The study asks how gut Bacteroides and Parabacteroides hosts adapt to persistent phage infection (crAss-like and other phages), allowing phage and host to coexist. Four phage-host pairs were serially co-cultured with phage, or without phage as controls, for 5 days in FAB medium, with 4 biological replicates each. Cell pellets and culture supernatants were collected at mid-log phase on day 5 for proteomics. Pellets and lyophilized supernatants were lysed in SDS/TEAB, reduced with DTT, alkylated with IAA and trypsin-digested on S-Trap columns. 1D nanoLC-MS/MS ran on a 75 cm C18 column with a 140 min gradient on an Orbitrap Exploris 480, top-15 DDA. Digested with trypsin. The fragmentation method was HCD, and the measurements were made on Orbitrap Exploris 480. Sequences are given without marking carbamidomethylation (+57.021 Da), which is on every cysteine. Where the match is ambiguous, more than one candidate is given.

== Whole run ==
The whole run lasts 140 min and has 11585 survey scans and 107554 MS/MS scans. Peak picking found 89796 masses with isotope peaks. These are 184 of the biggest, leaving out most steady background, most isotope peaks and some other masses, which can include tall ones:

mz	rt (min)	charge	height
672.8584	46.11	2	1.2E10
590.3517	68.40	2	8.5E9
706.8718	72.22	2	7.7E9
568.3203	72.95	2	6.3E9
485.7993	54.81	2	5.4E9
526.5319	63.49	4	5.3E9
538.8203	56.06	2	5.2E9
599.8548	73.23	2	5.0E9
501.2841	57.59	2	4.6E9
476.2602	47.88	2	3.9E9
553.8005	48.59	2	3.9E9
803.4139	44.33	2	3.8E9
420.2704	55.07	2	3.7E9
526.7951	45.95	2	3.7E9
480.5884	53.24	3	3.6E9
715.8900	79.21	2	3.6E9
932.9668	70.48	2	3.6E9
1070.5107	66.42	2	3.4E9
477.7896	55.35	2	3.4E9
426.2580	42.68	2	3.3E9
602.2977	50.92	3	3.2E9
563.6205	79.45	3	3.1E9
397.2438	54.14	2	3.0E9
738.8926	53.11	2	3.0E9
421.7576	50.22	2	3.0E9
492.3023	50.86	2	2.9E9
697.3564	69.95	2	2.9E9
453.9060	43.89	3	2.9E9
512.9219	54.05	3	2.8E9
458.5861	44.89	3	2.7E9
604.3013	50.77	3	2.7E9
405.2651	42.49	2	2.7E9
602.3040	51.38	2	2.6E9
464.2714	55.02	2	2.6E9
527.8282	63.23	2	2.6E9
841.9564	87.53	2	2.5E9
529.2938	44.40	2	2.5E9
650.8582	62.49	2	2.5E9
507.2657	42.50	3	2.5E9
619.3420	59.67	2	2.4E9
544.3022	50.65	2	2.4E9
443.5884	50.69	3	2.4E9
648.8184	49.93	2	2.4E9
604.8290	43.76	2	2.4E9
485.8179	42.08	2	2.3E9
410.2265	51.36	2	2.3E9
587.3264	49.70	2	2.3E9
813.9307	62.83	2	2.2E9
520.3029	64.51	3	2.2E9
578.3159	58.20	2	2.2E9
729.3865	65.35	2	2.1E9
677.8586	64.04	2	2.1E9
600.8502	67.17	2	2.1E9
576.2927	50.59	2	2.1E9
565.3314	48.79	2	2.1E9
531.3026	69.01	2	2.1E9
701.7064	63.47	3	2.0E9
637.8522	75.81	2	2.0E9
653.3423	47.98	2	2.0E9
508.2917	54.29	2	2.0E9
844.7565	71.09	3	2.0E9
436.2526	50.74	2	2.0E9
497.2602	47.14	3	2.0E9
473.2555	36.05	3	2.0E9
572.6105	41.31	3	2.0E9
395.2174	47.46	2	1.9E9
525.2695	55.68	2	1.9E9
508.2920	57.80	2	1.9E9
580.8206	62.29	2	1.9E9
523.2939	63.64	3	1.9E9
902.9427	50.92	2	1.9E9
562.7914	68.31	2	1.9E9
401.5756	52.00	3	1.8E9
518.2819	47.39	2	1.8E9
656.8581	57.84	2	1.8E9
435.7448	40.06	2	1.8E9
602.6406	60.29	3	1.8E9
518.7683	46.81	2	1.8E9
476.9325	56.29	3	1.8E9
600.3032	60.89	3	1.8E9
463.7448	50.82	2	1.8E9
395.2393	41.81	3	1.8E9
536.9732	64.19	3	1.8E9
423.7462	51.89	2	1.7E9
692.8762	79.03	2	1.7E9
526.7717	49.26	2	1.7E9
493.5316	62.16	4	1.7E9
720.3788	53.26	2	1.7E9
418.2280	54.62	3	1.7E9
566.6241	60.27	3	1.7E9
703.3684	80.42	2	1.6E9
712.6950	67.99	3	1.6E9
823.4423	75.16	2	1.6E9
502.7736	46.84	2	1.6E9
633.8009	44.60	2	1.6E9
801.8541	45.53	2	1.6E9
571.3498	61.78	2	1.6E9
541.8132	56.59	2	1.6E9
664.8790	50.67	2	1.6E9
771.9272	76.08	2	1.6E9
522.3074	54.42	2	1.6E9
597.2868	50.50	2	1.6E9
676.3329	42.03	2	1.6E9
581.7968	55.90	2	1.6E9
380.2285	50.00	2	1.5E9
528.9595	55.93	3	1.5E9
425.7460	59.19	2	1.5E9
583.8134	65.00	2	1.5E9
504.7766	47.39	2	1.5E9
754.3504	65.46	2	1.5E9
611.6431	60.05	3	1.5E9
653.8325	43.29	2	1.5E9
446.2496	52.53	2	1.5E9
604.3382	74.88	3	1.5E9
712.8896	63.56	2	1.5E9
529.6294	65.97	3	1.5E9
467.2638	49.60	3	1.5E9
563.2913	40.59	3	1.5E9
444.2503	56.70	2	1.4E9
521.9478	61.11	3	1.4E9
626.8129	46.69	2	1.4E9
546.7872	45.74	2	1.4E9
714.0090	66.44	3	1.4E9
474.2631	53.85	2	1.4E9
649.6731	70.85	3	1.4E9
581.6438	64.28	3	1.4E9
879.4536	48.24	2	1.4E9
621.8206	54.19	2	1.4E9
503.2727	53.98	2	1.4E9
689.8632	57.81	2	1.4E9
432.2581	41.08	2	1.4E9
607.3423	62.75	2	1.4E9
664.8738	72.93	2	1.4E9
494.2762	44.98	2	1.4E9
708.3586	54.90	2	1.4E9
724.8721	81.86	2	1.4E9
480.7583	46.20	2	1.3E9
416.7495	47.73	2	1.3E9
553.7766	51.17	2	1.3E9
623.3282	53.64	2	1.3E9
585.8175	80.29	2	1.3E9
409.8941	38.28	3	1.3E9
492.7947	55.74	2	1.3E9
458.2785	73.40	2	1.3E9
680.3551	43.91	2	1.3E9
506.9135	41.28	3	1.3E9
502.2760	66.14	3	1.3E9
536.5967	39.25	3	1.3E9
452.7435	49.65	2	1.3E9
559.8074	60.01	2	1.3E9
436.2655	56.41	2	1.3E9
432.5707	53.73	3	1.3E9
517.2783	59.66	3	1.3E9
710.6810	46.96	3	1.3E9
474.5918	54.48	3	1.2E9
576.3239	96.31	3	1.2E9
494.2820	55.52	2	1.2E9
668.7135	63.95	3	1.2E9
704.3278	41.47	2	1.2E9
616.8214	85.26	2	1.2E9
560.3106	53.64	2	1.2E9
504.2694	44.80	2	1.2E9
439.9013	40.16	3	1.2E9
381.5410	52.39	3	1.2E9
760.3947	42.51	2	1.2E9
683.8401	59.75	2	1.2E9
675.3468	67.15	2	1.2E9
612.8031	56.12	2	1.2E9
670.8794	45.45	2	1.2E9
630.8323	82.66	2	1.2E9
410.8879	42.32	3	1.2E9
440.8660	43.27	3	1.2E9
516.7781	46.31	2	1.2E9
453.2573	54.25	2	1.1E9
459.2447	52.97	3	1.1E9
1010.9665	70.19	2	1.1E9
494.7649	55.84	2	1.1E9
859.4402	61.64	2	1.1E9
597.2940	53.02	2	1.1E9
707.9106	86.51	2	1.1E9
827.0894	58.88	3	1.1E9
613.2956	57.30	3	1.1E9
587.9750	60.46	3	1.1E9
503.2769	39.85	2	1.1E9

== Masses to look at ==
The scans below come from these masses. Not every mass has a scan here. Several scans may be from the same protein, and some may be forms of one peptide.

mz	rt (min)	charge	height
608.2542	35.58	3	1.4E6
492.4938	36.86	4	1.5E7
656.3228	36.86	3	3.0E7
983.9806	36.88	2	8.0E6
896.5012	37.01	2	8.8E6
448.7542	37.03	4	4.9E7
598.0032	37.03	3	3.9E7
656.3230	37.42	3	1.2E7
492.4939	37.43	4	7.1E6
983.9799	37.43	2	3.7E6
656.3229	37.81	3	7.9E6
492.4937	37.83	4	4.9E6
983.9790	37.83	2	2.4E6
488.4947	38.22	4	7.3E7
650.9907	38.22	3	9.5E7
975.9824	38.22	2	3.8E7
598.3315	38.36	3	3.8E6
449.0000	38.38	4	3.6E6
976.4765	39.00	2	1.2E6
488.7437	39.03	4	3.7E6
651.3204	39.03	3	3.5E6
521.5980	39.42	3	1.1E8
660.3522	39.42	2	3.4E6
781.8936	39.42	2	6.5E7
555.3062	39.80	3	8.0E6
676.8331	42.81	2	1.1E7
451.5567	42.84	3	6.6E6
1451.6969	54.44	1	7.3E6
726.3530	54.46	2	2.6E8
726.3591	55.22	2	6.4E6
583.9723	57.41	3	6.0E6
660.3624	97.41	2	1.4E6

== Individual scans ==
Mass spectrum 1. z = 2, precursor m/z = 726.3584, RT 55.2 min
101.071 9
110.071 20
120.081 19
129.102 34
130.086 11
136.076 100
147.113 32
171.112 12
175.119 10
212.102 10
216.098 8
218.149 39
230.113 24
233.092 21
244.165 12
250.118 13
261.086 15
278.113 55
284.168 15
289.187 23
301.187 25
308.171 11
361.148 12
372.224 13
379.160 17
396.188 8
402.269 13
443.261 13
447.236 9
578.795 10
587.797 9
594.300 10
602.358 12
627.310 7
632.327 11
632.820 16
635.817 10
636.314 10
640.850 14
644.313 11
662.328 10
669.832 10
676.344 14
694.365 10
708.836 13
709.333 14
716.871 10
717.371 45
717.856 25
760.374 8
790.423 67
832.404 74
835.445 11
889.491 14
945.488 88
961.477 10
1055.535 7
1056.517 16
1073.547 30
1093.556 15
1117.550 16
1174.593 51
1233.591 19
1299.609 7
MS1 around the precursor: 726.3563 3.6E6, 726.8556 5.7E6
Fragment annotation: 147.11 = y1 +K | 218.15 = y2 +A | 289.19 = y3 +A | 402.27 = y4 +I | 717.37 = y7 +DAE | 832.40 = y8 +D | 945.49 = y9 +L | 1073.55 = y10 +Q | 1174.59 = y11 +T | 587.80 = y11^2 | 278.11 = b2 +YN | 379.16 = b3 +T | 129.10 = y1-H2O | 130.09 = y1-NH3 | 1055.54 = y10-H2O | 1056.52 = y10-NH3 | 578.80 = y11-H2O^2 | 635.82 = y12-H2O^2 | 636.31 = y12-NH3^2 | 261.09 = b2-NH3 | 361.15 = b3-H2O | 250.12 = a2 | 212.10 = internal-TQ-H2O | 216.10 = internal-NT | 230.11 = internal-TQ | 101.07 = imm(Q) | 136.08 = imm(Y)
Candidates, best first:
- YNTQLDDAEIAAK: 0.90
From: Deoxyribose-phosphate aldolase (deoC, A0A6N2WX37, Bacteroides intestinalis)
Probably mixed in: IGSTGM[+15.9949]VPVFYHK, charge 2, m/z 726.37; its peaks: 171.11 = b2 | 447.24 = y3 | 594.30 = y4 | 790.42 = y6 | 889.49 = y7

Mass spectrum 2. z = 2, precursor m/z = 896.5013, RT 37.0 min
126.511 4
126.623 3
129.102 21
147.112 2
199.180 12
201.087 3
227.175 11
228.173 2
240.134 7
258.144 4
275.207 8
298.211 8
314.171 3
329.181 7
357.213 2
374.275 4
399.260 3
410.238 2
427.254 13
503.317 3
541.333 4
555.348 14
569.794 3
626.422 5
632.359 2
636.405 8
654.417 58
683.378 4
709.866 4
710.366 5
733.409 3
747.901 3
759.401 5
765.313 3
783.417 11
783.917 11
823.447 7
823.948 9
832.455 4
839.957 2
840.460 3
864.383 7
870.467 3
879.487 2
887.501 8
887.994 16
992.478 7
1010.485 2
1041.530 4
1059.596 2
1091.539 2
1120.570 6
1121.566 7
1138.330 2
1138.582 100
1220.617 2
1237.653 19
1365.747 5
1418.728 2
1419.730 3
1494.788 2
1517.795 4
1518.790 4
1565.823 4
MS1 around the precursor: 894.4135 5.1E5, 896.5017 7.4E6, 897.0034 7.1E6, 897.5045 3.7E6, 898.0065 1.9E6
Fragment annotation: 147.11 = y1 +K | 275.21 = y2 +K | 374.28 = y3 +V | 503.32 = y4 +E | 632.36 = y5 +E | 733.41 = y6 +T | 870.47 = y7 +H | 1041.53 = y9 +GN | 1138.58 = y10 +P | 569.79 = y10^2 | 1237.65 = y11 +V | 1365.75 = y12 +K | 683.38 = y12^2 | 1494.79 = y13 +E | 747.90 = y13^2 | 1565.82 = y14 +A | 783.42 = y14^2 | 839.96 = y15^2 +I | 227.18 = b2 +LI | 298.21 = b3 +A | 427.25 = b4 +E | 555.35 = b5 +K | 654.42 = b6 +V | 1059.60 = b10 | 1418.73 = b13 +TEE | 709.87 = b13^2 | 1517.80 = b14 +V | 759.40 = b14^2 | 823.45 = b15^2 +K | 129.10 = y1-H2O | 1120.57 = y10-H2O | 1220.62 = y11-NH3 | 636.41 = b6-H2O | 199.18 = a2 | 399.26 = a4 | 626.42 = a6 | 887.50 = parent-H2O^2 | 887.99 = parent-NH3^2 | 201.09 = internal-AE | 240.13 = internal-EK-H2O | 258.14 = internal-EK | 314.17 = internal-IAE | 329.18 = internal-AEK | 357.21 = internal-EKV | 710.37 = b13^2 M+1 | 783.92 = y14^2 M+1 | 823.95 = b15^2 M+1 | 840.46 = y15^2 M+1 | 1121.57 = y10-H2O M+1 | 1419.73 = b13 M+1 | 1518.79 = b14 M+1
Candidates, best first:
- LIAEKVPGNHTEEVKK: 0.90
- IIAEKVPGNHTEEVKK: 0.10
Mass alone cannot separate the I and L versions.
From: Deoxyribose-phosphate aldolase (deoC, A0A6N2WX37, Bacteroides intestinalis)

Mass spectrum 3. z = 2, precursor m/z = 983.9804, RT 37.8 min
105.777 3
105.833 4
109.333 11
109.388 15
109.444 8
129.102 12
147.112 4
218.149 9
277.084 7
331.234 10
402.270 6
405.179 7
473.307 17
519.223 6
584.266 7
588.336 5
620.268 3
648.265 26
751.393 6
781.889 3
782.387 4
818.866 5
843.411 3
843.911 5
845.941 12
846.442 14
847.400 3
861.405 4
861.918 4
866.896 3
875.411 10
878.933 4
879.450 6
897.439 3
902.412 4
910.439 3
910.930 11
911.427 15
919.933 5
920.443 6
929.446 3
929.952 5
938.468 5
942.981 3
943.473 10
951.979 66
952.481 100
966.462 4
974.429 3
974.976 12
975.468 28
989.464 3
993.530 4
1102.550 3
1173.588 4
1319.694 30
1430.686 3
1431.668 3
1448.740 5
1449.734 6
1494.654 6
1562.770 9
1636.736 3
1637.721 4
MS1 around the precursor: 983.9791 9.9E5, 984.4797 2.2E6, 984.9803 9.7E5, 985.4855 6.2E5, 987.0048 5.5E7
Fragment annotation: 147.11 = y1 +K | 218.15 = y2 +A | 331.23 = y3 +L | 402.27 = y4 +A | 473.31 = y5 +A | 588.34 = y6 +D | 751.39 = y7 +Y | 993.53 = y9 +NK | 1319.69 = y12 +PTQ | 1448.74 = y13 +E | 1562.77 = y14 +N | 781.89 = y14^2 | 845.94 = y15^2 +K | 277.08 = b2 +M[+15.9949]E | 405.18 = b3 +K | 519.22 = b4 +N | 648.27 = b5 +E | 974.43 = b8 +PTQ | 1494.65 = b12 | 1636.74 = b14 +AA | 818.87 = b14^2 | 875.41 = b15^2 +L | 910.93 = b16^2 +A | 129.10 = y1-H2O | 584.27 = b5-CH4SO | 866.90 = b15-NH3^2 | 902.41 = b16-NH3^2 | 620.27 = a5 | 951.98 = parent-CH4SO^2 | 974.98 = parent-H2O^2 | 975.47 = parent-NH3^2 | 782.39 = y14^2 M+1 | 846.44 = y15^2 M+1 | 911.43 = b16^2 M+1 | 952.48 = parent-CH4SO^2 M+1 | 1449.73 = y13 M+1
Candidates, best first:
- M[+15.9949]EKNEPTQNKYDAALAK: 0.99
From: Deoxyribose-phosphate aldolase (deoC, A0A6N2WX37, Bacteroides intestinalis)

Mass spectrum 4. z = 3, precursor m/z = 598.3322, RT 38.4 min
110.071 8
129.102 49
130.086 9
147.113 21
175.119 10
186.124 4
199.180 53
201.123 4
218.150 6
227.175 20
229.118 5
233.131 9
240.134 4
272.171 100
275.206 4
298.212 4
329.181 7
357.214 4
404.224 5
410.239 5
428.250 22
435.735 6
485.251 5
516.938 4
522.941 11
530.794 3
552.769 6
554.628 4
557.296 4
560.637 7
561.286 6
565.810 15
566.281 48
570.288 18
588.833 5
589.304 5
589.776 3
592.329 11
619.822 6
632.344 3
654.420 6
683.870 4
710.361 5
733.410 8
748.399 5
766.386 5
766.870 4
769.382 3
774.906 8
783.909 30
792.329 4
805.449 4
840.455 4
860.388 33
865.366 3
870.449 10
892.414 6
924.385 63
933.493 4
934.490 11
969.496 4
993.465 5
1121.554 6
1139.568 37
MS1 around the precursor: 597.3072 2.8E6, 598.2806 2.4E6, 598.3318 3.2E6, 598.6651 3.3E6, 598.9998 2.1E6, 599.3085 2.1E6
Against scan 2, the neutral mass is about 0.99 Da heavier. Shared peaks include scan 2's b2, b3, b6, y1, y2 and y6. Shifted by that mass, divided by the ion's charge: scan 2's b13^2 to 710.36, y10 to 1139.57, y10^2 to 570.29, y12^2 to 683.87, y14^2 to 783.91.
Fragment annotation: 147.11 = y1 +K | 275.21 = y2 +K | 733.41 = y6 | 435.74 = y7^2 +H | 1139.57 = y10 +PGN[+0.9840] | 570.29 = y10^2 | 619.82 = y11^2 +V | 683.87 = y12^2 +K | 783.91 = y14^2 +AE | 522.94 = y14^3 | 840.46 = y15^2 +I | 560.64 = y15^3 | 227.18 = b2 +LI | 298.21 = b3 +A | 654.42 = b6 +EKV | 530.79 = b10^2 | 710.36 = b13^2 +TEE | 129.10 = y1-H2O | 130.09 = y1-NH3 | 1121.55 = y10-H2O | 561.29 = y10-H2O^2 | 774.91 = y14-H2O^2 | 199.18 = a2 | 592.33 = parent-H2O^3 | 329.18 = internal-AEK | 357.21 = internal-EKV | 428.25 = internal-AEKV | 110.07 = imm(H)
Candidates, best first:
- LIAEKVPGN[+0.9840]HTEEVKK: 0.95
From: Deoxyribose-phosphate aldolase (deoC, A0A6N2WX37, Bacteroides intestinalis)

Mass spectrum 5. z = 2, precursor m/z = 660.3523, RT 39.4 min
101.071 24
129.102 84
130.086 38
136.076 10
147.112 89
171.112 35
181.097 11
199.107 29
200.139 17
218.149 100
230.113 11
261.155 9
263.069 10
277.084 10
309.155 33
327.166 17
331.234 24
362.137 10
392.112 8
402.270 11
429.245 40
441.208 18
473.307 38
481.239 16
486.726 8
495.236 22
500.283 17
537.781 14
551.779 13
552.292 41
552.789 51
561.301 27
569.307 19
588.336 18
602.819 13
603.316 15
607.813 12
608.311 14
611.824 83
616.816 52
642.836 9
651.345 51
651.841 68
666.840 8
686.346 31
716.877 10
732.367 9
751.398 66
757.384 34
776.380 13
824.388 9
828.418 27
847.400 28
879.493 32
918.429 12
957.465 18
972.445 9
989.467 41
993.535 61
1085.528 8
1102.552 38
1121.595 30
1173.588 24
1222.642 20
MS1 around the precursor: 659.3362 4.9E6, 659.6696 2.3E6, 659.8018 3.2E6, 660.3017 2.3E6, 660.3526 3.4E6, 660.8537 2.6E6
Against scan 3, this peptide measures about 647.26 Da lighter. Recurring here: that scan's y1, y2, y3, y4, y5, y6, y7 and y9. Shifted by that mass, divided by the ion's charge: scan 3's b8 to 327.17 (b3 here), b12 to 847.40 (b7 here), b14 to 989.47 (b9 here), b14^2 to 495.24 (b9^2 here), b15^2 to 551.78 (b10^2 here).
Fragment annotation: 147.11 = y1 +K | 218.15 = y2 +A | 331.23 = y3 +L | 402.27 = y4 +A | 473.31 = y5 +A | 588.34 = y6 +D | 751.40 = y7 +Y | 879.49 = y8 +K | 993.54 = y9 +N | 1121.60 = y10 +Q | 561.30 = y10^2 | 1222.64 = y11 +T | 611.82 = y11^2 | 199.11 = b2 +PT | 327.17 = b3 +Q | 441.21 = b4 +N | 569.31 = b5 +K | 732.37 = b6 +Y | 847.40 = b7 +D | 918.43 = b8 +A | 989.47 = b9 +A | 495.24 = b9^2 | 1102.55 = b10 +L | 551.78 = b10^2 | 1173.59 = b11 +A | 129.10 = y1-H2O | 130.09 = y1-NH3 | 200.14 = y2-H2O | 552.29 = y10-H2O^2 | 552.79 = y10-NH3^2 | 602.82 = y11-H2O^2 | 603.32 = y11-NH3^2 | 181.10 = b2-H2O | 309.16 = b3-H2O | 972.45 = b9-NH3 | 486.73 = b9-NH3^2 | 1085.53 = b10-NH3 | 171.11 = a2 | 651.35 = parent-H2O^2 | 651.84 = parent-NH3^2 | 230.11 = internal-TQ | 101.07 = imm(Q) | 136.08 = imm(Y)
Candidates, best first:
- PTQNKYDAALAK: 0.99
From: Deoxyribose-phosphate aldolase (deoC, A0A6N2WX37, Bacteroides intestinalis)

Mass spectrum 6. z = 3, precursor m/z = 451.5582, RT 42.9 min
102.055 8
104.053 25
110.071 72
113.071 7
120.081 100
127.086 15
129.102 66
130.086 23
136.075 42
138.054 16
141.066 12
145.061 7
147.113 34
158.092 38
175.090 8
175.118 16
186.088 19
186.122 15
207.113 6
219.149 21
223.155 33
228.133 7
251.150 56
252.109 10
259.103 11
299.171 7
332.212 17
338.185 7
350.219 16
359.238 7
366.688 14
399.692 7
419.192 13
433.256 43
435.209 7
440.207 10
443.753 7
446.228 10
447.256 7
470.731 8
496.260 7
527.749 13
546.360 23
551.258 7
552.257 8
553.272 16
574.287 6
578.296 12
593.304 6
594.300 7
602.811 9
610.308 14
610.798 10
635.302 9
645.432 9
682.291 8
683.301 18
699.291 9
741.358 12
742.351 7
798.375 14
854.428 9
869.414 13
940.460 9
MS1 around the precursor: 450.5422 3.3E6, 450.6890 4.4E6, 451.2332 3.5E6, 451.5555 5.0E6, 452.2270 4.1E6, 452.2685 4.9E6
Fragment annotation: 147.11 = y1 +K | 574.29 = y4 +YTY | 798.38 = y6 +SH | 399.69 = y6^2 | 869.41 = y7 +A | 435.21 = y7^2 | 940.46 = y8 +A | 470.73 = y8^2 | 527.75 = y9^2 +N | 186.09 = b2 +NA | 299.17 = b3 +L | 129.10 = y1-H2O | 130.09 = y1-NH3 | 610.80 = y11-H2O^2 | 158.09 = a2 | 110.07 = imm(H) | 136.08 = imm(Y)
Candidates, best first:
- NALNAASHYTYK: 0.99
From: Putative glycosyl transferase (BILFYP9_00941, A0A6N2S633, Bacteroides intestinalis)

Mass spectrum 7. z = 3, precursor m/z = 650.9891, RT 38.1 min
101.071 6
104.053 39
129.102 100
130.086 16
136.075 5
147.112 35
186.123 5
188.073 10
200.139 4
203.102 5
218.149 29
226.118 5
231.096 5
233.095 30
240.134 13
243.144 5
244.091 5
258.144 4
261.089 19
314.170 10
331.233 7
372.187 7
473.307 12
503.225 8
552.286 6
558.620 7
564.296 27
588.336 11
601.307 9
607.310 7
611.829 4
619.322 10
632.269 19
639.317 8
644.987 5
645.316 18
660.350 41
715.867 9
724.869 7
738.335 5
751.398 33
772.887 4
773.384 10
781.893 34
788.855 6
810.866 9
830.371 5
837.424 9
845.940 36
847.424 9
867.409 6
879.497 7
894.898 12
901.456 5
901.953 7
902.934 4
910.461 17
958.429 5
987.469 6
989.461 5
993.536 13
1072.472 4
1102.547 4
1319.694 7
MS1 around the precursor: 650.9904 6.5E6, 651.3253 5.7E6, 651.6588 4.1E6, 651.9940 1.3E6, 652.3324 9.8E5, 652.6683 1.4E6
Relative to scan 3, the neutral mass is about 16.00 Da lighter. Recurring here: scan 3's y3, y5, y6, y7, y9, y12, y14^2 and y15^2. Shifted by that mass, divided by the ion's charge: that scan's b2 to 261.09, b4 to 503.23, b5 to 632.27, b8 to 958.43, b14^2 to 810.87.
Fragment annotation: 147.11 = y1 +K | 218.15 = y2 +A | 331.23 = y3 +L | 473.31 = y5 +AA | 588.34 = y6 +D | 751.40 = y7 +Y | 879.50 = y8 +K | 993.54 = y9 +N | 611.83 = y11^2 +TQ | 1319.69 = y12 +P | 660.35 = y12^2 | 724.87 = y13^2 +E | 781.89 = y14^2 +N | 845.94 = y15^2 +K | 564.30 = y15^3 | 910.46 = y16^2 +E | 607.31 = y16^3 | 261.09 = b2 +ME | 503.23 = b4 +KN | 632.27 = b5 +E | 830.37 = b7 +PT | 958.43 = b8 +Q | 1072.47 = b9 +N | 810.87 = b14^2 | 867.41 = b15^2 +L | 902.93 = b16^2 +A | 129.10 = y1-H2O | 130.09 = y1-NH3 | 200.14 = y2-H2O | 715.87 = y13-H2O^2 | 772.89 = y14-H2O^2 | 773.38 = y14-NH3^2 | 837.42 = y15-NH3^2 | 901.46 = y16-H2O^2 | 901.95 = y16-NH3^2 | 233.10 = a2 | 644.99 = parent-H2O^3 | 645.32 = parent-NH3^3 | 240.13 = internal-EK-H2O | 243.14 = internal-KN | 244.09 = internal-NE | 258.14 = internal-EK | 372.19 = internal-EKN | 101.07 = imm(Q) | 104.05 = imm(M) | 136.08 = imm(Y)
Candidates, best first:
- MEKNEPTQNKYDAALAK: 0.99
From: Deoxyribose-phosphate aldolase (deoC, A0A6N2WX37, Bacteroides intestinalis)

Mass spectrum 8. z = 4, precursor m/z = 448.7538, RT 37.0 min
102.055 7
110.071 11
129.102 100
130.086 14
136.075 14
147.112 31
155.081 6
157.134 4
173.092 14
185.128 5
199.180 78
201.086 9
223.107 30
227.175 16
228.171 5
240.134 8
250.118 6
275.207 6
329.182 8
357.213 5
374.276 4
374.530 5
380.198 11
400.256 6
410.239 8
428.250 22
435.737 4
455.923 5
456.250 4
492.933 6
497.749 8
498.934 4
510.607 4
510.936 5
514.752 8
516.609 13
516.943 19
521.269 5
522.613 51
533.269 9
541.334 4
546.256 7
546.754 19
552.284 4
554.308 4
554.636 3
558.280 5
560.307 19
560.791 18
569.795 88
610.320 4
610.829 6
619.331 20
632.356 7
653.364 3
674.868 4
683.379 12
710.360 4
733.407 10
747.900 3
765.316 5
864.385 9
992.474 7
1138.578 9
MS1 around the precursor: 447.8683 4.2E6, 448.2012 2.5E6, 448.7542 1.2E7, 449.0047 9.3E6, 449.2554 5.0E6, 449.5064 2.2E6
The same neutral mass as scan 2, in a different charge state and at about the same time. The peaks in common include scan 2's y2, y3, y5, y6, y10, y10^2, y12^2 and y13^2.
Fragment annotation: 147.11 = y1 +K | 275.21 = y2 +K | 374.28 = y3 +V | 632.36 = y5 +EE | 733.41 = y6 +T | 435.74 = y7^2 +H | 521.27 = y9^2 +GN | 1138.58 = y10 +P | 569.80 = y10^2 | 380.20 = y10^3 | 619.33 = y11^2 +V | 683.38 = y12^2 +K | 455.92 = y12^3 | 747.90 = y13^2 +E | 498.93 = y13^3 | 522.61 = y14^3 +A | 560.31 = y15^3 +I | 227.18 = b2 +LI | 129.10 = y1-H2O | 130.09 = y1-NH3 | 560.79 = y10-H2O^2 | 610.32 = y11-H2O^2 | 674.87 = y12-NH3^2 | 199.18 = a2 | 155.08 = internal-PG | 157.13 = internal-IA-CO | 173.09 = internal-AE-CO | 185.13 = internal-IA | 201.09 = internal-AE | 228.17 = internal-KV | 329.18 = internal-AEK | 357.21 = internal-EKV | 428.25 = internal-AEKV | 102.06 = imm(E) | 110.07 = imm(H)
Candidates, best first:
- LIAEKVPGNHTEEVKK: 0.90
- IIAEKVPGNHTEEVKK: 0.10
Mass alone cannot separate the I and L versions.
From: Deoxyribose-phosphate aldolase (deoC, A0A6N2WX37, Bacteroides intestinalis)

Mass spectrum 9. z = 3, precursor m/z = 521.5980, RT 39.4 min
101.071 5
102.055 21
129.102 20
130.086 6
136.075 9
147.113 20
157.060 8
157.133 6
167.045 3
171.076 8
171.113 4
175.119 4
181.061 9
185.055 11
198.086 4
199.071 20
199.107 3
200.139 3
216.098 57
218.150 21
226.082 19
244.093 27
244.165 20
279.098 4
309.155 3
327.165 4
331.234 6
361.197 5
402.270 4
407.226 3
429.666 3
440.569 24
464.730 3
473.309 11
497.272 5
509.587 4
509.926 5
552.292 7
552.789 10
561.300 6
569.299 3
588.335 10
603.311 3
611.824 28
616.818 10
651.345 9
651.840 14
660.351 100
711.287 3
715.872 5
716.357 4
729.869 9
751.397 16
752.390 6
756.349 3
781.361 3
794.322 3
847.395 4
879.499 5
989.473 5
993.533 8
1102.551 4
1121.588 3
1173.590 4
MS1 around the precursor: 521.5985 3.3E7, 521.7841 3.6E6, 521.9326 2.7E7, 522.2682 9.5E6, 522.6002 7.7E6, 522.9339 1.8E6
Against scan 5, the neutral mass is about 243.08 Da heavier. The two peak together, so the shorter may have broken off the longer in the ion source. The peaks in common include that scan's y5, y6, y7, y8, y9, y10, y10^2 and y11^2.
Fragment annotation: 147.11 = y1 +K | 218.15 = y2 +A | 331.23 = y3 +L | 402.27 = y4 +A | 473.31 = y5 +A | 588.34 = y6 +D | 751.40 = y7 +Y | 879.50 = y8 +K | 993.53 = y9 +N | 497.27 = y9^2 | 1121.59 = y10 +Q | 561.30 = y10^2 | 611.82 = y11^2 +T | 660.35 = y12^2 +P | 440.57 = y12^3 | 244.09 = b2 +NE | 129.10 = y1-H2O | 130.09 = y1-NH3 | 200.14 = y2-H2O | 552.29 = y10-H2O^2 | 552.79 = y10-NH3^2 | 603.31 = y11-NH3^2 | 651.35 = y12-H2O^2 | 651.84 = y12-NH3^2 | 715.87 = y13-H2O^2 | 716.36 = y13-NH3^2 | 226.08 = b2-H2O | 216.10 = a2 | 171.11 = internal-PT-CO | 199.11 = internal-PT | 279.10 = internal-YD | 309.16 = internal-PTQ-H2O | 327.17 = internal-PTQ | 101.07 = imm(Q) | 102.06 = imm(E) | 136.08 = imm(Y)
Candidates, best first:
- NEPTQNKYDAALAK: 0.99
From: Deoxyribose-phosphate aldolase (deoC, A0A6N2WX37, Bacteroides intestinalis)

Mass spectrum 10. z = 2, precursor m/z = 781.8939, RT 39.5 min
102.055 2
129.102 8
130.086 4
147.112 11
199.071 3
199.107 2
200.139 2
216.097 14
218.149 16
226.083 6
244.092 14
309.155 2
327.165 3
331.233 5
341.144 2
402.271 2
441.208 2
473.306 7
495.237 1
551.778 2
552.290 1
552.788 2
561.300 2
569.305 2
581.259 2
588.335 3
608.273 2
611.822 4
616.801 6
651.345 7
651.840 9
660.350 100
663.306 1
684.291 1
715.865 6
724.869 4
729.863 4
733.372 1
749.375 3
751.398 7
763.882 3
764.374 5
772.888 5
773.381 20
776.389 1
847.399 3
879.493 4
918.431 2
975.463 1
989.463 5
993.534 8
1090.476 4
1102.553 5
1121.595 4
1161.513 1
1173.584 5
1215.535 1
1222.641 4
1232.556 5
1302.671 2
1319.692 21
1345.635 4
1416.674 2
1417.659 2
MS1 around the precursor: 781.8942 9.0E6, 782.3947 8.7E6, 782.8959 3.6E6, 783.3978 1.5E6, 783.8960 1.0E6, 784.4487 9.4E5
The same neutral mass as scan 9, in a different charge state and at about the same time. The peaks in common include that scan's y6, y7, y8, y9, y10, y10^2, y11^2 and y12^2.
Fragment annotation: 147.11 = y1 +K | 218.15 = y2 +A | 331.23 = y3 +L | 402.27 = y4 +A | 473.31 = y5 +A | 588.34 = y6 +D | 751.40 = y7 +Y | 879.49 = y8 +K | 993.53 = y9 +N | 1121.60 = y10 +Q | 561.30 = y10^2 | 1222.64 = y11 +T | 611.82 = y11^2 | 1319.69 = y12 +P | 660.35 = y12^2 | 724.87 = y13^2 +E | 244.09 = b2 +NE | 341.14 = b3 +P | 684.29 = b6 +TQN | 1090.48 = b9 +KYD | 1161.51 = b10 +A | 581.26 = b10^2 | 1232.56 = b11 +A | 1345.64 = b12 +L | 1416.67 = b13 +A | 129.10 = y1-H2O | 130.09 = y1-NH3 | 200.14 = y2-H2O | 552.29 = y10-H2O^2 | 552.79 = y10-NH3^2 | 1302.67 = y12-NH3 | 651.35 = y12-H2O^2 | 651.84 = y12-NH3^2 | 715.87 = y13-H2O^2 | 226.08 = b2-H2O | 1215.54 = b11-NH3 | 216.10 = a2 | 772.89 = parent-H2O^2 | 773.38 = parent-NH3^2 | 199.11 = internal-PT | 309.16 = internal-PTQ-H2O | 327.17 = internal-PTQ | 441.21 = internal-PTQN | 569.31 = internal-PTQNK | 102.06 = imm(E)
Candidates, best first:
- NEPTQNKYDAALAK: 0.99
From: Deoxyribose-phosphate aldolase (deoC, A0A6N2WX37, Bacteroides intestinalis)

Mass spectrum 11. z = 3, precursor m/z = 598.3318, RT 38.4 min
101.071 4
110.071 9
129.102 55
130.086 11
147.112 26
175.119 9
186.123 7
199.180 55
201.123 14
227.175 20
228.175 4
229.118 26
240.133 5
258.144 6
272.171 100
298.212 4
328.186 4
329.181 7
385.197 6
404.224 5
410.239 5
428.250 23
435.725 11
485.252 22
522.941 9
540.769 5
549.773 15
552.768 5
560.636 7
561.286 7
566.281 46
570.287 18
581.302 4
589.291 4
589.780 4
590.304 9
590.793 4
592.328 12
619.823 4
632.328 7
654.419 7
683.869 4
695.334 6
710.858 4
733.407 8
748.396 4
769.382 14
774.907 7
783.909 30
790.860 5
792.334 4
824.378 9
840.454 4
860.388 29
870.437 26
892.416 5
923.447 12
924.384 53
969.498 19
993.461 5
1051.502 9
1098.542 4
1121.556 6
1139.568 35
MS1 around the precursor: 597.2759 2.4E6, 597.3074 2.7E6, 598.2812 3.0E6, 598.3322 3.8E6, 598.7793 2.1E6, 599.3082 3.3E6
Same precursor as scan 4 and at about the same time. The peaks in common include that scan's y10, y10^2, y11^2, y12^2, y14^2, y14^3, y15^2 and y15^3.
Fragment annotation: 147.11 = y1 +K | 733.41 = y6 | 1139.57 = y10 | 570.29 = y10^2 | 619.82 = y11^2 +V | 683.87 = y12^2 +K | 748.40 = y13^2 +E | 783.91 = y14^2 +A | 522.94 = y14^3 | 840.45 = y15^2 +I | 560.64 = y15^3 | 227.18 = b2 +LI | 298.21 = b3 +A | 654.42 = b6 +EKV | 129.10 = y1-H2O | 130.09 = y1-NH3 | 1121.56 = y10-H2O | 561.29 = y10-H2O^2 | 774.91 = y14-H2O^2 | 199.18 = a2 | 592.33 = parent-H2O^3 | 329.18 = internal-AEK | 428.25 = internal-AEKV | 110.07 = imm(H)
Candidates, best first:
- LIAEKVPGN[+0.9840]HTEEVKK: 0.90
From: Deoxyribose-phosphate aldolase (deoC, A0A6N2WX37, Bacteroides intestinalis)

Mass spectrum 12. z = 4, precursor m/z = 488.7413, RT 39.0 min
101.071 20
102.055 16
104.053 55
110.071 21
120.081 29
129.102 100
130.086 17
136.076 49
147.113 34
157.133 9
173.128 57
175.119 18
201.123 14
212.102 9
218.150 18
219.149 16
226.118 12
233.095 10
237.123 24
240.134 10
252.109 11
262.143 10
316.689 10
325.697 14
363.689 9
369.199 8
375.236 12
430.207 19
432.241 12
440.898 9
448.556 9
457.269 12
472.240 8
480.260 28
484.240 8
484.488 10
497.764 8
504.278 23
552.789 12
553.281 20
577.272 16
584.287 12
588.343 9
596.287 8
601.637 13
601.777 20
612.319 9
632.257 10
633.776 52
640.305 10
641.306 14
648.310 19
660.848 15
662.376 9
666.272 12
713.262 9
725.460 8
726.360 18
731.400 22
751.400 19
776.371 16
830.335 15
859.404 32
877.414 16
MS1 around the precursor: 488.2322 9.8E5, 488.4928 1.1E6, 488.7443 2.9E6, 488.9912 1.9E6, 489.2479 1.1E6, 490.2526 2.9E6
Against scan 7, this peptide measures about 0.99 Da heavier. Shared peaks include that scan's y1, y2, y6 and y7. Shifted by that mass, divided by the ion's charge: scan 7's y11^2 to 612.32, y12^2 to 660.85.
Fragment annotation: 147.11 = y1 +K | 218.15 = y2 +A | 588.34 = y6 | 751.40 = y7 +Y | 497.76 = y9^2 +N[+0.9840]K | 612.32 = y11^2 +TQ | 660.85 = y12^2 +P | 440.90 = y12^3 | 129.10 = y1-H2O | 130.09 = y1-NH3 | 201.12 = y2-NH3 | 552.79 = y10-H2O^2 | 553.28 = y10-NH3^2 | 859.40 = b15-NH3^2 | 233.10 = a2 | 484.24 = parent-H2O^4 | 484.49 = parent-NH3^4 | 101.07 = imm(Q) | 102.06 = imm(E) | 104.05 = imm(M) | 136.08 = imm(Y)
Candidates, best first:
- MEKNEPTQN[+0.9840]KYDAALAK: 0.85
From: Deoxyribose-phosphate aldolase (deoC, A0A6N2WX37, Bacteroides intestinalis)

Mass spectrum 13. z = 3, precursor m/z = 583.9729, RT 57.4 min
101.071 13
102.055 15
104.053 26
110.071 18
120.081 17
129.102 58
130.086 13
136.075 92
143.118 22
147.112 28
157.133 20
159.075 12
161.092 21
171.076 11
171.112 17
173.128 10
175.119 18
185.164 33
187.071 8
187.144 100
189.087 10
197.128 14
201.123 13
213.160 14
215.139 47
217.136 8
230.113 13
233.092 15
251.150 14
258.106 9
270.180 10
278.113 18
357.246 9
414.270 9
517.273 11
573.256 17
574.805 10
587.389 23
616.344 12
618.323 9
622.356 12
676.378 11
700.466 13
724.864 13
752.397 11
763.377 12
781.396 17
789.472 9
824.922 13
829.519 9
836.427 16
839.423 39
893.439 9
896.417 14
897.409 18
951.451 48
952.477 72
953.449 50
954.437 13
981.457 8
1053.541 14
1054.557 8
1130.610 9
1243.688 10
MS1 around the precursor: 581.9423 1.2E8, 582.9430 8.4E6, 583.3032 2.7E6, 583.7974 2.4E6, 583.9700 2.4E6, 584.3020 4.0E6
Compared with scan 1, the neutral mass is about 298.19 Da heavier. Shared peaks include scan 1's b2 and y1. Moved by the same mass: that scan's y3 to 587.39 (y6 here), y4 to 700.47 (y7 here), y8 to 1130.61 (y11 here), y9 to 1243.69 (y12 here).
Fragment annotation: 147.11 = y1 +K | 587.39 = y6 | 700.47 = y7 +I | 829.52 = y8 +E | 1130.61 = y11 +DDA | 1243.69 = y12 +L | 622.36 = y12^2 | 278.11 = b2 +YN | 129.10 = y1-H2O | 130.09 = y1-NH3 | 201.12 = y2-NH3 | 101.07 = imm(Q) | 102.06 = imm(E) | 136.08 = imm(Y)
Candidates, best first:
- YNTQLDDAEIAAKVAK: 0.90
From: Deoxyribose-phosphate aldolase (deoC, A0A6N2WX37, Bacteroides intestinalis)
Probably mixed in: TLDGYVINDR, charge 2, m/z 583.30; its peaks: 175.12 = y1 | 215.14 = b2 | 517.27 = y4 | 616.34 = y5 | 836.43 = y7 | 951.45 = y8

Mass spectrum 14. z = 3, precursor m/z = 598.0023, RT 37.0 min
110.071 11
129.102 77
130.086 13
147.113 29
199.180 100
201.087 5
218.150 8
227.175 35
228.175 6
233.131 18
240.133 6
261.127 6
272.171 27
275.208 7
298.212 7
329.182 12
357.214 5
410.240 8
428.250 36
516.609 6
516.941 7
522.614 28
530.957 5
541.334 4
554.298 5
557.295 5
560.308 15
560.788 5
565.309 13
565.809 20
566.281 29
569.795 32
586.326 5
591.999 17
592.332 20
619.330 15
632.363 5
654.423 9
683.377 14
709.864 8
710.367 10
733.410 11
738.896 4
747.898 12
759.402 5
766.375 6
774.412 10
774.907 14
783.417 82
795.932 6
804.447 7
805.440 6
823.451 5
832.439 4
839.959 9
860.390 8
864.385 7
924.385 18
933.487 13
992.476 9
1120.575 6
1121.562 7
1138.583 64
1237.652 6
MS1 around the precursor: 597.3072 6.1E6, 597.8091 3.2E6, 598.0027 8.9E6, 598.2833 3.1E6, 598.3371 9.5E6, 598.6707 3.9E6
The same neutral mass as scan 8, at another charge and at about the same time. Recurring here: that scan's y6, y10, y10^2, y11^2, y12^2, y13^2, y14^3 and y15^3.
Fragment annotation: 147.11 = y1 +K | 275.21 = y2 +K | 632.36 = y5 +EEV | 733.41 = y6 +T | 1138.58 = y10 | 569.80 = y10^2 | 1237.65 = y11 +V | 619.33 = y11^2 | 683.38 = y12^2 +K | 747.90 = y13^2 +E | 783.42 = y14^2 +A | 522.61 = y14^3 | 839.96 = y15^2 +I | 560.31 = y15^3 | 227.18 = b2 +LI | 298.21 = b3 +A | 654.42 = b6 +EKV | 709.86 = b13^2 | 759.40 = b14^2 +V | 823.45 = b15^2 +K | 129.10 = y1-H2O | 130.09 = y1-NH3 | 1120.58 = y10-H2O | 1121.56 = y10-NH3 | 560.79 = y10-H2O^2 | 738.90 = y13-H2O^2 | 774.41 = y14-H2O^2 | 774.91 = y14-NH3^2 | 199.18 = a2 | 592.00 = parent-H2O^3 | 592.33 = parent-NH3^3 | 201.09 = internal-AE | 329.18 = internal-AEK | 357.21 = internal-EKV | 428.25 = internal-AEKV | 110.07 = imm(H) | 710.37 = b13^2 M+1
Candidates, best first:
- LIAEKVPGNHTEEVKK: 0.90
- IIAEKVPGNHTEEVKK: 0.10
Mass alone cannot separate the I and L versions.
From: Deoxyribose-phosphate aldolase (deoC, A0A6N2WX37, Bacteroides intestinalis)

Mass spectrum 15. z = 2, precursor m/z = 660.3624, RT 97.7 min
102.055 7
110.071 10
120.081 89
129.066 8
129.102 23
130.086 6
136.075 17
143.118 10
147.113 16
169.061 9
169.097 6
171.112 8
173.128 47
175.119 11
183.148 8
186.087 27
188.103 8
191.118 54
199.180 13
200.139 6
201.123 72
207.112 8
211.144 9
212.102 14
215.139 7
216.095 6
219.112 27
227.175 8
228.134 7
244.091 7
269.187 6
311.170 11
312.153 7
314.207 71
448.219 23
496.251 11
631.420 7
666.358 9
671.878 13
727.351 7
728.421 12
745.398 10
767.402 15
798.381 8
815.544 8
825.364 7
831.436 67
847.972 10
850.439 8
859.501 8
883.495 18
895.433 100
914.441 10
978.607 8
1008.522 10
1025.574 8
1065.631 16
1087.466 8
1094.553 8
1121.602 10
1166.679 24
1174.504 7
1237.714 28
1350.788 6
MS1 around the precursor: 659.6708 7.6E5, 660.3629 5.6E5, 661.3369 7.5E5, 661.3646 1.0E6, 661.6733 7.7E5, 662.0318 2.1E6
Fragment annotation: -
Candidates, best first: unidentified

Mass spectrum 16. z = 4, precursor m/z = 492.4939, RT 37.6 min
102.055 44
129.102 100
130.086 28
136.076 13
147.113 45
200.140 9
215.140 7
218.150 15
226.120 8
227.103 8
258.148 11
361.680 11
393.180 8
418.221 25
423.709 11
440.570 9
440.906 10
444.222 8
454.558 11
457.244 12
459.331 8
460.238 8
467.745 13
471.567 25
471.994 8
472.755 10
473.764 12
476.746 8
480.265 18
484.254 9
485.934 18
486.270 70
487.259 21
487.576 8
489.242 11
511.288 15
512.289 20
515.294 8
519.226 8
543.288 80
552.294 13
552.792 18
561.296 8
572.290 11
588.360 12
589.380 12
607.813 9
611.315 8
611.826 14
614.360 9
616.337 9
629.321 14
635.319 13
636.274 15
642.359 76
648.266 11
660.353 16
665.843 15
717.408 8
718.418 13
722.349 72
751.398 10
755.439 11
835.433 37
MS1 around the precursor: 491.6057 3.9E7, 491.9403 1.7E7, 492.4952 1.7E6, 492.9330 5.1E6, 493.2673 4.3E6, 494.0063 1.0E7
Same neutral mass as scan 3, at another charge and at about the same time. Recurring here: that scan's b4, b5, y1, y2 and y7.
Fragment annotation: 147.11 = y1 +K | 218.15 = y2 +A | 751.40 = y7 | 561.30 = y10^2 +QNK | 611.83 = y11^2 +T | 660.35 = y12^2 +P | 440.57 = y12^3 | 519.23 = b4 | 648.27 = b5 +E | 129.10 = y1-H2O | 130.09 = y1-NH3 | 200.14 = y2-H2O | 552.29 = y10-H2O^2 | 552.79 = y10-NH3^2 | 102.06 = imm(E) | 136.08 = imm(Y) | 440.91 = y12^3 M+1
Candidates, best first:
- M[+15.9949]EKNEPTQNKYDAALAK: 0.90
From: Deoxyribose-phosphate aldolase (deoC, A0A6N2WX37, Bacteroides intestinalis)
Probably mixed in: ERTGVVLSNKMDK, charge 3, m/z 492.93; its peaks: 393.18 = y3 | 444.22 = b4 | 543.29 = b5 | 635.32 = y5 | 642.36 = b6 | 722.35 = y6 | 755.44 = b7 | 835.43 = y7

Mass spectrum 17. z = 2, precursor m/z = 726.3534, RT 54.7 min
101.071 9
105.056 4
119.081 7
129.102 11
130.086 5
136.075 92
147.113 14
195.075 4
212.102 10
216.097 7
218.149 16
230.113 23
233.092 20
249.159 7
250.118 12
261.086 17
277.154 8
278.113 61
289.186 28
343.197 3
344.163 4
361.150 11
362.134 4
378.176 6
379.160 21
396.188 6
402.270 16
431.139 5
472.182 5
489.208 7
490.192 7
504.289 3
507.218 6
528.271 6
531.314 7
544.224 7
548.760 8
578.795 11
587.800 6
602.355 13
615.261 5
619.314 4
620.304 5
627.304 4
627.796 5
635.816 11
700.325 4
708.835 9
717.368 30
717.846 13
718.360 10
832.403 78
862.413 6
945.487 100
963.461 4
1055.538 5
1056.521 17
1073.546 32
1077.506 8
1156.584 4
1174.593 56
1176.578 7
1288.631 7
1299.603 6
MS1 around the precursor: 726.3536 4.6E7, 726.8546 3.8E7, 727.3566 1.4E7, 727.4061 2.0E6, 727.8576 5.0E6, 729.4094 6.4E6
The same precursor as scan 1 and at about the same time. The peaks in common include scan 1's y2, y3, y4, y8, y9, y10, y11 and y11^2.
Fragment annotation: 147.11 = y1 +K | 218.15 = y2 +A | 289.19 = y3 +A | 402.27 = y4 +I | 531.31 = y5 +E | 602.36 = y6 +A | 832.40 = y8 +DD | 945.49 = y9 +L | 1073.55 = y10 +Q | 1174.59 = y11 +T | 587.80 = y11^2 | 1288.63 = y12 +N | 278.11 = b2 +YN | 379.16 = b3 +T | 507.22 = b4 +Q | 620.30 = b5 +L | 129.10 = y1-H2O | 130.09 = y1-NH3 | 1055.54 = y10-H2O | 1056.52 = y10-NH3 | 528.27 = y10-H2O^2 | 1156.58 = y11-H2O | 578.80 = y11-H2O^2 | 635.82 = y12-H2O^2 | 261.09 = b2-NH3 | 361.15 = b3-H2O | 362.13 = b3-NH3 | 489.21 = b4-H2O | 490.19 = b4-NH3 | 250.12 = a2 | 717.85 = parent-NH3^2 | 212.10 = internal-TQ-H2O | 216.10 = internal-NT | 230.11 = internal-TQ | 343.20 = internal-TQL | 431.14 = internal-DDAE | 101.07 = imm(Q) | 136.08 = imm(Y)
Candidates, best first:
- YNTQLDDAEIAAK: 0.99
From: Deoxyribose-phosphate aldolase (deoC, A0A6N2WX37, Bacteroides intestinalis)

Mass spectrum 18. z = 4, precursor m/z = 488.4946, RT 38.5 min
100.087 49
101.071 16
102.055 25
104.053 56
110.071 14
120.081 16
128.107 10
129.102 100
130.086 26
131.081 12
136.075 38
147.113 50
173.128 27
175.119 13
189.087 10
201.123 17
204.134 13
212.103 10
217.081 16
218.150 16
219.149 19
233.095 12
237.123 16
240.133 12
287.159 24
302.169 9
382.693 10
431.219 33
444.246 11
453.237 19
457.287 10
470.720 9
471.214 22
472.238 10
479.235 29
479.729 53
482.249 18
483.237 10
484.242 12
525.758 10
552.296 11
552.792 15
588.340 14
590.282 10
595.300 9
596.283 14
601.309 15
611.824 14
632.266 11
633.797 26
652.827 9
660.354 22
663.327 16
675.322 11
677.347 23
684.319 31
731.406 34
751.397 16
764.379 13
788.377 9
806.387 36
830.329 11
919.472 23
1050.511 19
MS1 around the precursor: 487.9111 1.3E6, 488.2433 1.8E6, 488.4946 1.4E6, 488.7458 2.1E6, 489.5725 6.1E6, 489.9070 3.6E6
Same neutral mass as scan 7, in a different charge state and at about the same time. Recurring here: that scan's b5, y1, y2, y6, y7, y11^2 and y12^2.
Fragment annotation: 147.11 = y1 +K | 218.15 = y2 +A | 588.34 = y6 | 751.40 = y7 +Y | 611.82 = y11^2 | 660.35 = y12^2 +P | 632.27 = b5 | 129.10 = y1-H2O | 130.09 = y1-NH3 | 201.12 = y2-NH3 | 552.30 = y10-H2O^2 | 552.79 = y10-NH3^2 | 233.10 = a2 | 484.24 = parent-NH3^4 | 101.07 = imm(Q) | 102.06 = imm(E) | 104.05 = imm(M) | 136.08 = imm(Y)
Candidates, best first:
- MEKNEPTQNKYDAALAK: 0.90
From: Deoxyribose-phosphate aldolase (deoC, A0A6N2WX37, Bacteroides intestinalis)

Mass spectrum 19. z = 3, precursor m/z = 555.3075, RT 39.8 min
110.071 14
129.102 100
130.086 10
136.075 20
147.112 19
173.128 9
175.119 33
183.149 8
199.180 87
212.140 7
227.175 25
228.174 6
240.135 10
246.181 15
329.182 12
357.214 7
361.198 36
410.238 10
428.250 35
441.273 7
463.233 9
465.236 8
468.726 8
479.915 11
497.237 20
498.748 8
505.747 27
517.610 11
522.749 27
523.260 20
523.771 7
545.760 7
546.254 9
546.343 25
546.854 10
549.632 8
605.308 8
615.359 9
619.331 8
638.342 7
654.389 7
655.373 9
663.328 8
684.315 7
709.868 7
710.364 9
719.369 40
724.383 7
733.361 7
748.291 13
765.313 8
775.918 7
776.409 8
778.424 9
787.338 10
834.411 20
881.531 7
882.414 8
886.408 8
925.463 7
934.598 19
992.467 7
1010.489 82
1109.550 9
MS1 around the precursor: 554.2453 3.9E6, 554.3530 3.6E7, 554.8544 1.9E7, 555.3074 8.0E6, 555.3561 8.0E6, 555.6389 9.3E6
Relative to scan 14, the neutral mass is about 128.08 Da lighter. The peaks in common include scan 14's b2, b13^2 and y1. Shifted by that mass, divided by the ion's charge: that scan's y10 to 1010.49 (y9 here), y10^2 to 505.75 (y9^2 here), y11 to 1109.55 (y10 here), y12^2 to 619.33 (y11^2 here), y14^2 to 719.37 (y13^2 here).
Fragment annotation: 147.11 = y1 +K | 246.18 = y2 +V | 605.31 = y5 +TEE | 1010.49 = y9 | 505.75 = y9^2 | 1109.55 = y10 +V | 619.33 = y11^2 +K | 719.37 = y13^2 +AE | 479.92 = y13^3 | 775.92 = y14^2 +I | 517.61 = y14^3 | 227.18 = b2 +LI | 709.87 = b13^2 | 129.10 = y1-H2O | 130.09 = y1-NH3 | 357.21 = y3-H2O | 497.24 = y9-NH3^2 | 710.36 = y13-H2O^2 | 199.18 = a2 | 549.63 = parent-NH3^3 | 329.18 = internal-AEK | 428.25 = internal-AEKV | 110.07 = imm(H)
Candidates, best first:
- LIAEKVPGNHTEEVK: 0.90
- IIAEKVPGNHTEEVK: 0.10
Mass alone cannot separate the I and L versions.
From: Deoxyribose-phosphate aldolase (deoC, A0A6N2WX37, Bacteroides intestinalis)

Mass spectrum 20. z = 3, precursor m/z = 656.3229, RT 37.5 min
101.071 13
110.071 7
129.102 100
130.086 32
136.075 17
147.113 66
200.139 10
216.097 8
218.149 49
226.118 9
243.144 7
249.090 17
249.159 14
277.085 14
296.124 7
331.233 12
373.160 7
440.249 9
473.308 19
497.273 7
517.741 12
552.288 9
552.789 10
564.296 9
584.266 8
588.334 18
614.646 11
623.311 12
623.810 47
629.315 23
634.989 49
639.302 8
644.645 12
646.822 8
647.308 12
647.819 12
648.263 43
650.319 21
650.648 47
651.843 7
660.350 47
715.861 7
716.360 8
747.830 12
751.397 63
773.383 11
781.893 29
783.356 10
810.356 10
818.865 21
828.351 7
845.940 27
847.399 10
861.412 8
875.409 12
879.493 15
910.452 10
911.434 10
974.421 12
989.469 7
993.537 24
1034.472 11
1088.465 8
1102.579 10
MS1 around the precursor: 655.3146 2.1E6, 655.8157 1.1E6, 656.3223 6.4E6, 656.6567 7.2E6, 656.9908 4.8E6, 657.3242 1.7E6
The same neutral mass as scan 16, at another charge and at about the same time. Recurring here: scan 16's b5, y1, y2, y7 and y12^2.
Fragment annotation: 147.11 = y1 +K | 218.15 = y2 +A | 331.23 = y3 +L | 473.31 = y5 +AA | 588.33 = y6 +D | 751.40 = y7 +Y | 879.49 = y8 +K | 440.25 = y8^2 | 993.54 = y9 +N | 497.27 = y9^2 | 660.35 = y12^2 +PTQ | 781.89 = y14^2 +NE | 845.94 = y15^2 +K | 564.30 = y15^3 | 277.09 = b2 +M[+15.9949]E | 648.26 = b5 +KNE | 373.16 = b6^2 +P | 974.42 = b8 +TQ | 1088.47 = b9 +N | 747.83 = b12^2 +KYD | 818.87 = b14^2 +AA | 875.41 = b15^2 +L | 129.10 = y1-H2O | 130.09 = y1-NH3 | 200.14 = y2-H2O | 552.79 = y10-NH3^2 | 651.84 = y12-NH3^2 | 715.86 = y13-H2O^2 | 716.36 = y13-NH3^2 | 773.38 = y14-NH3^2 | 584.27 = b5-CH4SO | 828.35 = b7-H2O | 810.36 = b14-NH3^2 | 249.09 = a2 | 634.99 = parent-CH4SO^3 | 650.32 = parent-H2O^3 | 650.65 = parent-NH3^3 | 243.14 = internal-KN | 101.07 = imm(Q) | 136.08 = imm(Y)
Candidates, best first:
- M[+15.9949]EKNEPTQNKYDAALAK: 0.99
From: Deoxyribose-phosphate aldolase (deoC, A0A6N2WX37, Bacteroides intestinalis)

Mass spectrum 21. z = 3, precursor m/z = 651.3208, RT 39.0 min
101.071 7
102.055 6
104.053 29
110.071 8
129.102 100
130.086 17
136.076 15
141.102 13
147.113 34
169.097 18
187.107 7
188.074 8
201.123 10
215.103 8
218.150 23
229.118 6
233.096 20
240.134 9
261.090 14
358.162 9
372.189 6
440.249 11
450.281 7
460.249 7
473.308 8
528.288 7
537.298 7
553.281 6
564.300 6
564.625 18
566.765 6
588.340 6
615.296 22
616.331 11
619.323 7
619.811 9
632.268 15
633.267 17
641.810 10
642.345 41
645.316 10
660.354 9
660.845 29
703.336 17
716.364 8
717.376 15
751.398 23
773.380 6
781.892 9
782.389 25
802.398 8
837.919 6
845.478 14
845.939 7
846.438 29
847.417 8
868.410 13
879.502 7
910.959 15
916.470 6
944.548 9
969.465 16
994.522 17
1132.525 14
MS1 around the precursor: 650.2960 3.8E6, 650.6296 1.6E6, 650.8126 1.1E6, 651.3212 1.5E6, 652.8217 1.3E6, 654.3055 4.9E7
Same neutral mass as scan 12, in a different charge state and at about the same time. The peaks in common include scan 12's y1, y2, y6, y7 and y12^2.
Fragment annotation: 147.11 = y1 +K | 218.15 = y2 +A | 473.31 = y5 +AAL | 588.34 = y6 +D | 751.40 = y7 +Y | 879.50 = y8 +K | 440.25 = y8^2 | 994.52 = y9 +N[+0.9840] | 660.85 = y12^2 +PTQ | 782.39 = y14^2 +NE | 846.44 = y15^2 +K | 564.63 = y15^3 | 910.96 = y16^2 +E | 261.09 = b2 +ME | 632.27 = b5 +KNE | 129.10 = y1-H2O | 130.09 = y1-NH3 | 201.12 = y2-NH3 | 553.28 = y10-NH3^2 | 716.36 = y13-H2O^2 | 773.38 = y14-H2O^2 | 837.92 = y15-NH3^2 | 233.10 = a2 | 645.32 = parent-H2O^3 | 372.19 = internal-EKN | 101.07 = imm(Q) | 102.06 = imm(E) | 104.05 = imm(M) | 136.08 = imm(Y)
Candidates, best first:
- MEKNEPTQN[+0.9840]KYDAALAK: 0.98
From: Deoxyribose-phosphate aldolase (deoC, A0A6N2WX37, Bacteroides intestinalis)

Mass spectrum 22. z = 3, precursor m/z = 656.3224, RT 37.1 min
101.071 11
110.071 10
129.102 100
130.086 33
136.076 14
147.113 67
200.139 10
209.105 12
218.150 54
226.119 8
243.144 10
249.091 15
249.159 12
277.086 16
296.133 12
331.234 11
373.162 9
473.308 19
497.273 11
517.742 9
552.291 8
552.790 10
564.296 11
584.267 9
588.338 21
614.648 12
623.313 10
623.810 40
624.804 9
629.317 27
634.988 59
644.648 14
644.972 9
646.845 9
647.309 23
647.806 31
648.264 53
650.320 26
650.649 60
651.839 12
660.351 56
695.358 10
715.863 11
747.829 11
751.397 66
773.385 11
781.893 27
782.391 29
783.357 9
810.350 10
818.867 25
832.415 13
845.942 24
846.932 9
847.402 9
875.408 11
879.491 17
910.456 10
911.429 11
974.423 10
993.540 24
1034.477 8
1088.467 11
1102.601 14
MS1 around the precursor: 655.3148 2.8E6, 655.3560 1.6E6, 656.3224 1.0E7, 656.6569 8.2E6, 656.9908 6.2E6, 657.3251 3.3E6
Same neutral mass as scan 3, in a different charge state. The peaks in common include that scan's y2, y3, y5, y6, y7, y9, y14^2 and y15^2.
Fragment annotation: 147.11 = y1 +K | 218.15 = y2 +A | 331.23 = y3 +L | 473.31 = y5 +AA | 588.34 = y6 +D | 751.40 = y7 +Y | 879.49 = y8 +K | 993.54 = y9 +N | 497.27 = y9^2 | 660.35 = y12^2 +PTQ | 781.89 = y14^2 +NE | 845.94 = y15^2 +K | 564.30 = y15^3 | 910.46 = y16^2 +E | 277.09 = b2 +M[+15.9949]E | 648.26 = b5 +KNE | 373.16 = b6^2 +P | 974.42 = b8 +TQ | 1088.47 = b9 +N | 747.83 = b12^2 +KYD | 818.87 = b14^2 +AA | 875.41 = b15^2 +L | 129.10 = y1-H2O | 130.09 = y1-NH3 | 200.14 = y2-H2O | 552.29 = y10-H2O^2 | 552.79 = y10-NH3^2 | 651.84 = y12-NH3^2 | 715.86 = y13-H2O^2 | 773.39 = y14-NH3^2 | 584.27 = b5-CH4SO | 810.35 = b14-NH3^2 | 249.09 = a2 | 634.99 = parent-CH4SO^3 | 650.32 = parent-H2O^3 | 650.65 = parent-NH3^3 | 243.14 = internal-KN | 101.07 = imm(Q) | 136.08 = imm(Y) | 782.39 = y14^2 M+1
Candidates, best first:
- M[+15.9949]EKNEPTQNKYDAALAK: 0.99
From: Deoxyribose-phosphate aldolase (deoC, A0A6N2WX37, Bacteroides intestinalis)

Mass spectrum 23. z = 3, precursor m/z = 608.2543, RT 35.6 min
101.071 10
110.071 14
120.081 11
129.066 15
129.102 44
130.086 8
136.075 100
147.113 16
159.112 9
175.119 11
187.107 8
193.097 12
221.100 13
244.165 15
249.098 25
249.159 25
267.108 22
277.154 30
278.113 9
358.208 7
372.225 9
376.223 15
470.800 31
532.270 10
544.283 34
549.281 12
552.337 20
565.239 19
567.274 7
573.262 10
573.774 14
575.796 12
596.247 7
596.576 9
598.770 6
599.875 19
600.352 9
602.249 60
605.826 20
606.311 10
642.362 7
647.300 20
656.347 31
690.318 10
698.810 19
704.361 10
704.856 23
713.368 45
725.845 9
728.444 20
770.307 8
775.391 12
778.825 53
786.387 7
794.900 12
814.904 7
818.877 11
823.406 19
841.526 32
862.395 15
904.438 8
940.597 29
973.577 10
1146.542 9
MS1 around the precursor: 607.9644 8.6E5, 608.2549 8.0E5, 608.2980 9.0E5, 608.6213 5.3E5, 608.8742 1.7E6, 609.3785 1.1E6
Fragment annotation: 175.12 = y1 +R | 532.27 = y4 +EVE | 647.30 = y5 +D | 775.39 = y6 +K | 904.44 = y7 +E | 698.81 = y11^2 | 778.83 = y12^2 +C | 565.24 = y13^3 +H | 267.11 = b2 +EH | 770.31 = y12-NH3^2 | 249.10 = b2-H2O | 602.25 = parent-H2O^3 | 101.07 = imm(Q) | 110.07 = imm(H) | 120.08 = imm(F)
Candidates, best first:
- EHCGQCFEKDEVER: 0.99
From: Putative glycosyl transferase (BILFYP9_00941, A0A6N2S633, Bacteroides intestinalis)
Probably mixed in: LYVINKKNPK, charge 2, m/z 608.87; its peaks: 147.11 = y1 | 244.17 = y2 | 277.15 = b2 | 358.21 = y3 | 376.22 = b3 | 728.44 = y6 | 841.53 = y7 | 940.60 = y8 | 973.58 = b8

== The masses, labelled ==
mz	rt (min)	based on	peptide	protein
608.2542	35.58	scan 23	EHCGQCFEKDEVER	Putative glycosyl transferase (A0A6N2S633)
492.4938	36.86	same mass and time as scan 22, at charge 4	M[+15.9949]EKNEPTQNKYDAALAK	deoC
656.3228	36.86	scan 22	M[+15.9949]EKNEPTQNKYDAALAK	deoC
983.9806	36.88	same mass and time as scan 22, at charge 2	M[+15.9949]EKNEPTQNKYDAALAK	deoC
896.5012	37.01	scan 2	LIAEKVPGNHTEEVKK	deoC
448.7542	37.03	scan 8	LIAEKVPGNHTEEVKK	deoC
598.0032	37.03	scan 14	LIAEKVPGNHTEEVKK	deoC
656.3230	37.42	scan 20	M[+15.9949]EKNEPTQNKYDAALAK	deoC
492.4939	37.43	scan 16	M[+15.9949]EKNEPTQNKYDAALAK	deoC
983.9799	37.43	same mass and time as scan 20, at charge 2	M[+15.9949]EKNEPTQNKYDAALAK	deoC
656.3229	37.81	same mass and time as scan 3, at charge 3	M[+15.9949]EKNEPTQNKYDAALAK	deoC
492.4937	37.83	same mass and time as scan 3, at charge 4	M[+15.9949]EKNEPTQNKYDAALAK	deoC
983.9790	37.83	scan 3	M[+15.9949]EKNEPTQNKYDAALAK	deoC
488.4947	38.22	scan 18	MEKNEPTQNKYDAALAK	deoC
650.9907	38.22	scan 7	MEKNEPTQNKYDAALAK	deoC
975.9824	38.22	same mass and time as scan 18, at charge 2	MEKNEPTQNKYDAALAK	deoC
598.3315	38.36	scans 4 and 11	LIAEKVPGN[+0.9840]HTEEVKK	deoC
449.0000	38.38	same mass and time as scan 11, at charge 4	LIAEKVPGN[+0.9840]HTEEVKK	deoC
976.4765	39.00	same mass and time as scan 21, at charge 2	MEKNEPTQN[+0.9840]KYDAALAK	deoC
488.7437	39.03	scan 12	MEKNEPTQN[+0.9840]KYDAALAK	deoC
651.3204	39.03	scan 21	MEKNEPTQN[+0.9840]KYDAALAK	deoC
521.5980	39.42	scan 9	NEPTQNKYDAALAK	deoC
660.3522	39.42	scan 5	PTQNKYDAALAK	deoC
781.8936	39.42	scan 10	NEPTQNKYDAALAK	deoC
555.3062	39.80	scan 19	LIAEKVPGNHTEEVK	deoC
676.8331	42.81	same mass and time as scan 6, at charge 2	NALNAASHYTYK	Putative glycosyl transferase (A0A6N2S633)
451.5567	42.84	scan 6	NALNAASHYTYK	Putative glycosyl transferase (A0A6N2S633)
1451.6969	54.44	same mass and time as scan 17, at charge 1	YNTQLDDAEIAAK	deoC
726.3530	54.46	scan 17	YNTQLDDAEIAAK	deoC
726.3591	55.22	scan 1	YNTQLDDAEIAAK	deoC
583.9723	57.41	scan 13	YNTQLDDAEIAAKVAK	deoC
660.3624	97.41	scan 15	unknown	-

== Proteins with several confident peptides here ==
- Scans 1, 2, 3, 4, 5, 7, 8, 9, 10, 11, 12, 13, 14, 16, 17, 18, 19, 20, 21 and 22: 7 peptides of Deoxyribose-phosphate aldolase (deoC, A0A6N2WX37, Bacteroides intestinalis). These scans cover residues 1-49 of its 300 residues.
- Scans 6 and 23: 2 peptides of Putative glycosyl transferase (BILFYP9_00941, A0A6N2S633, Bacteroides intestinalis). These scans cover residues 323-336 and 357-368 of its 376 residues.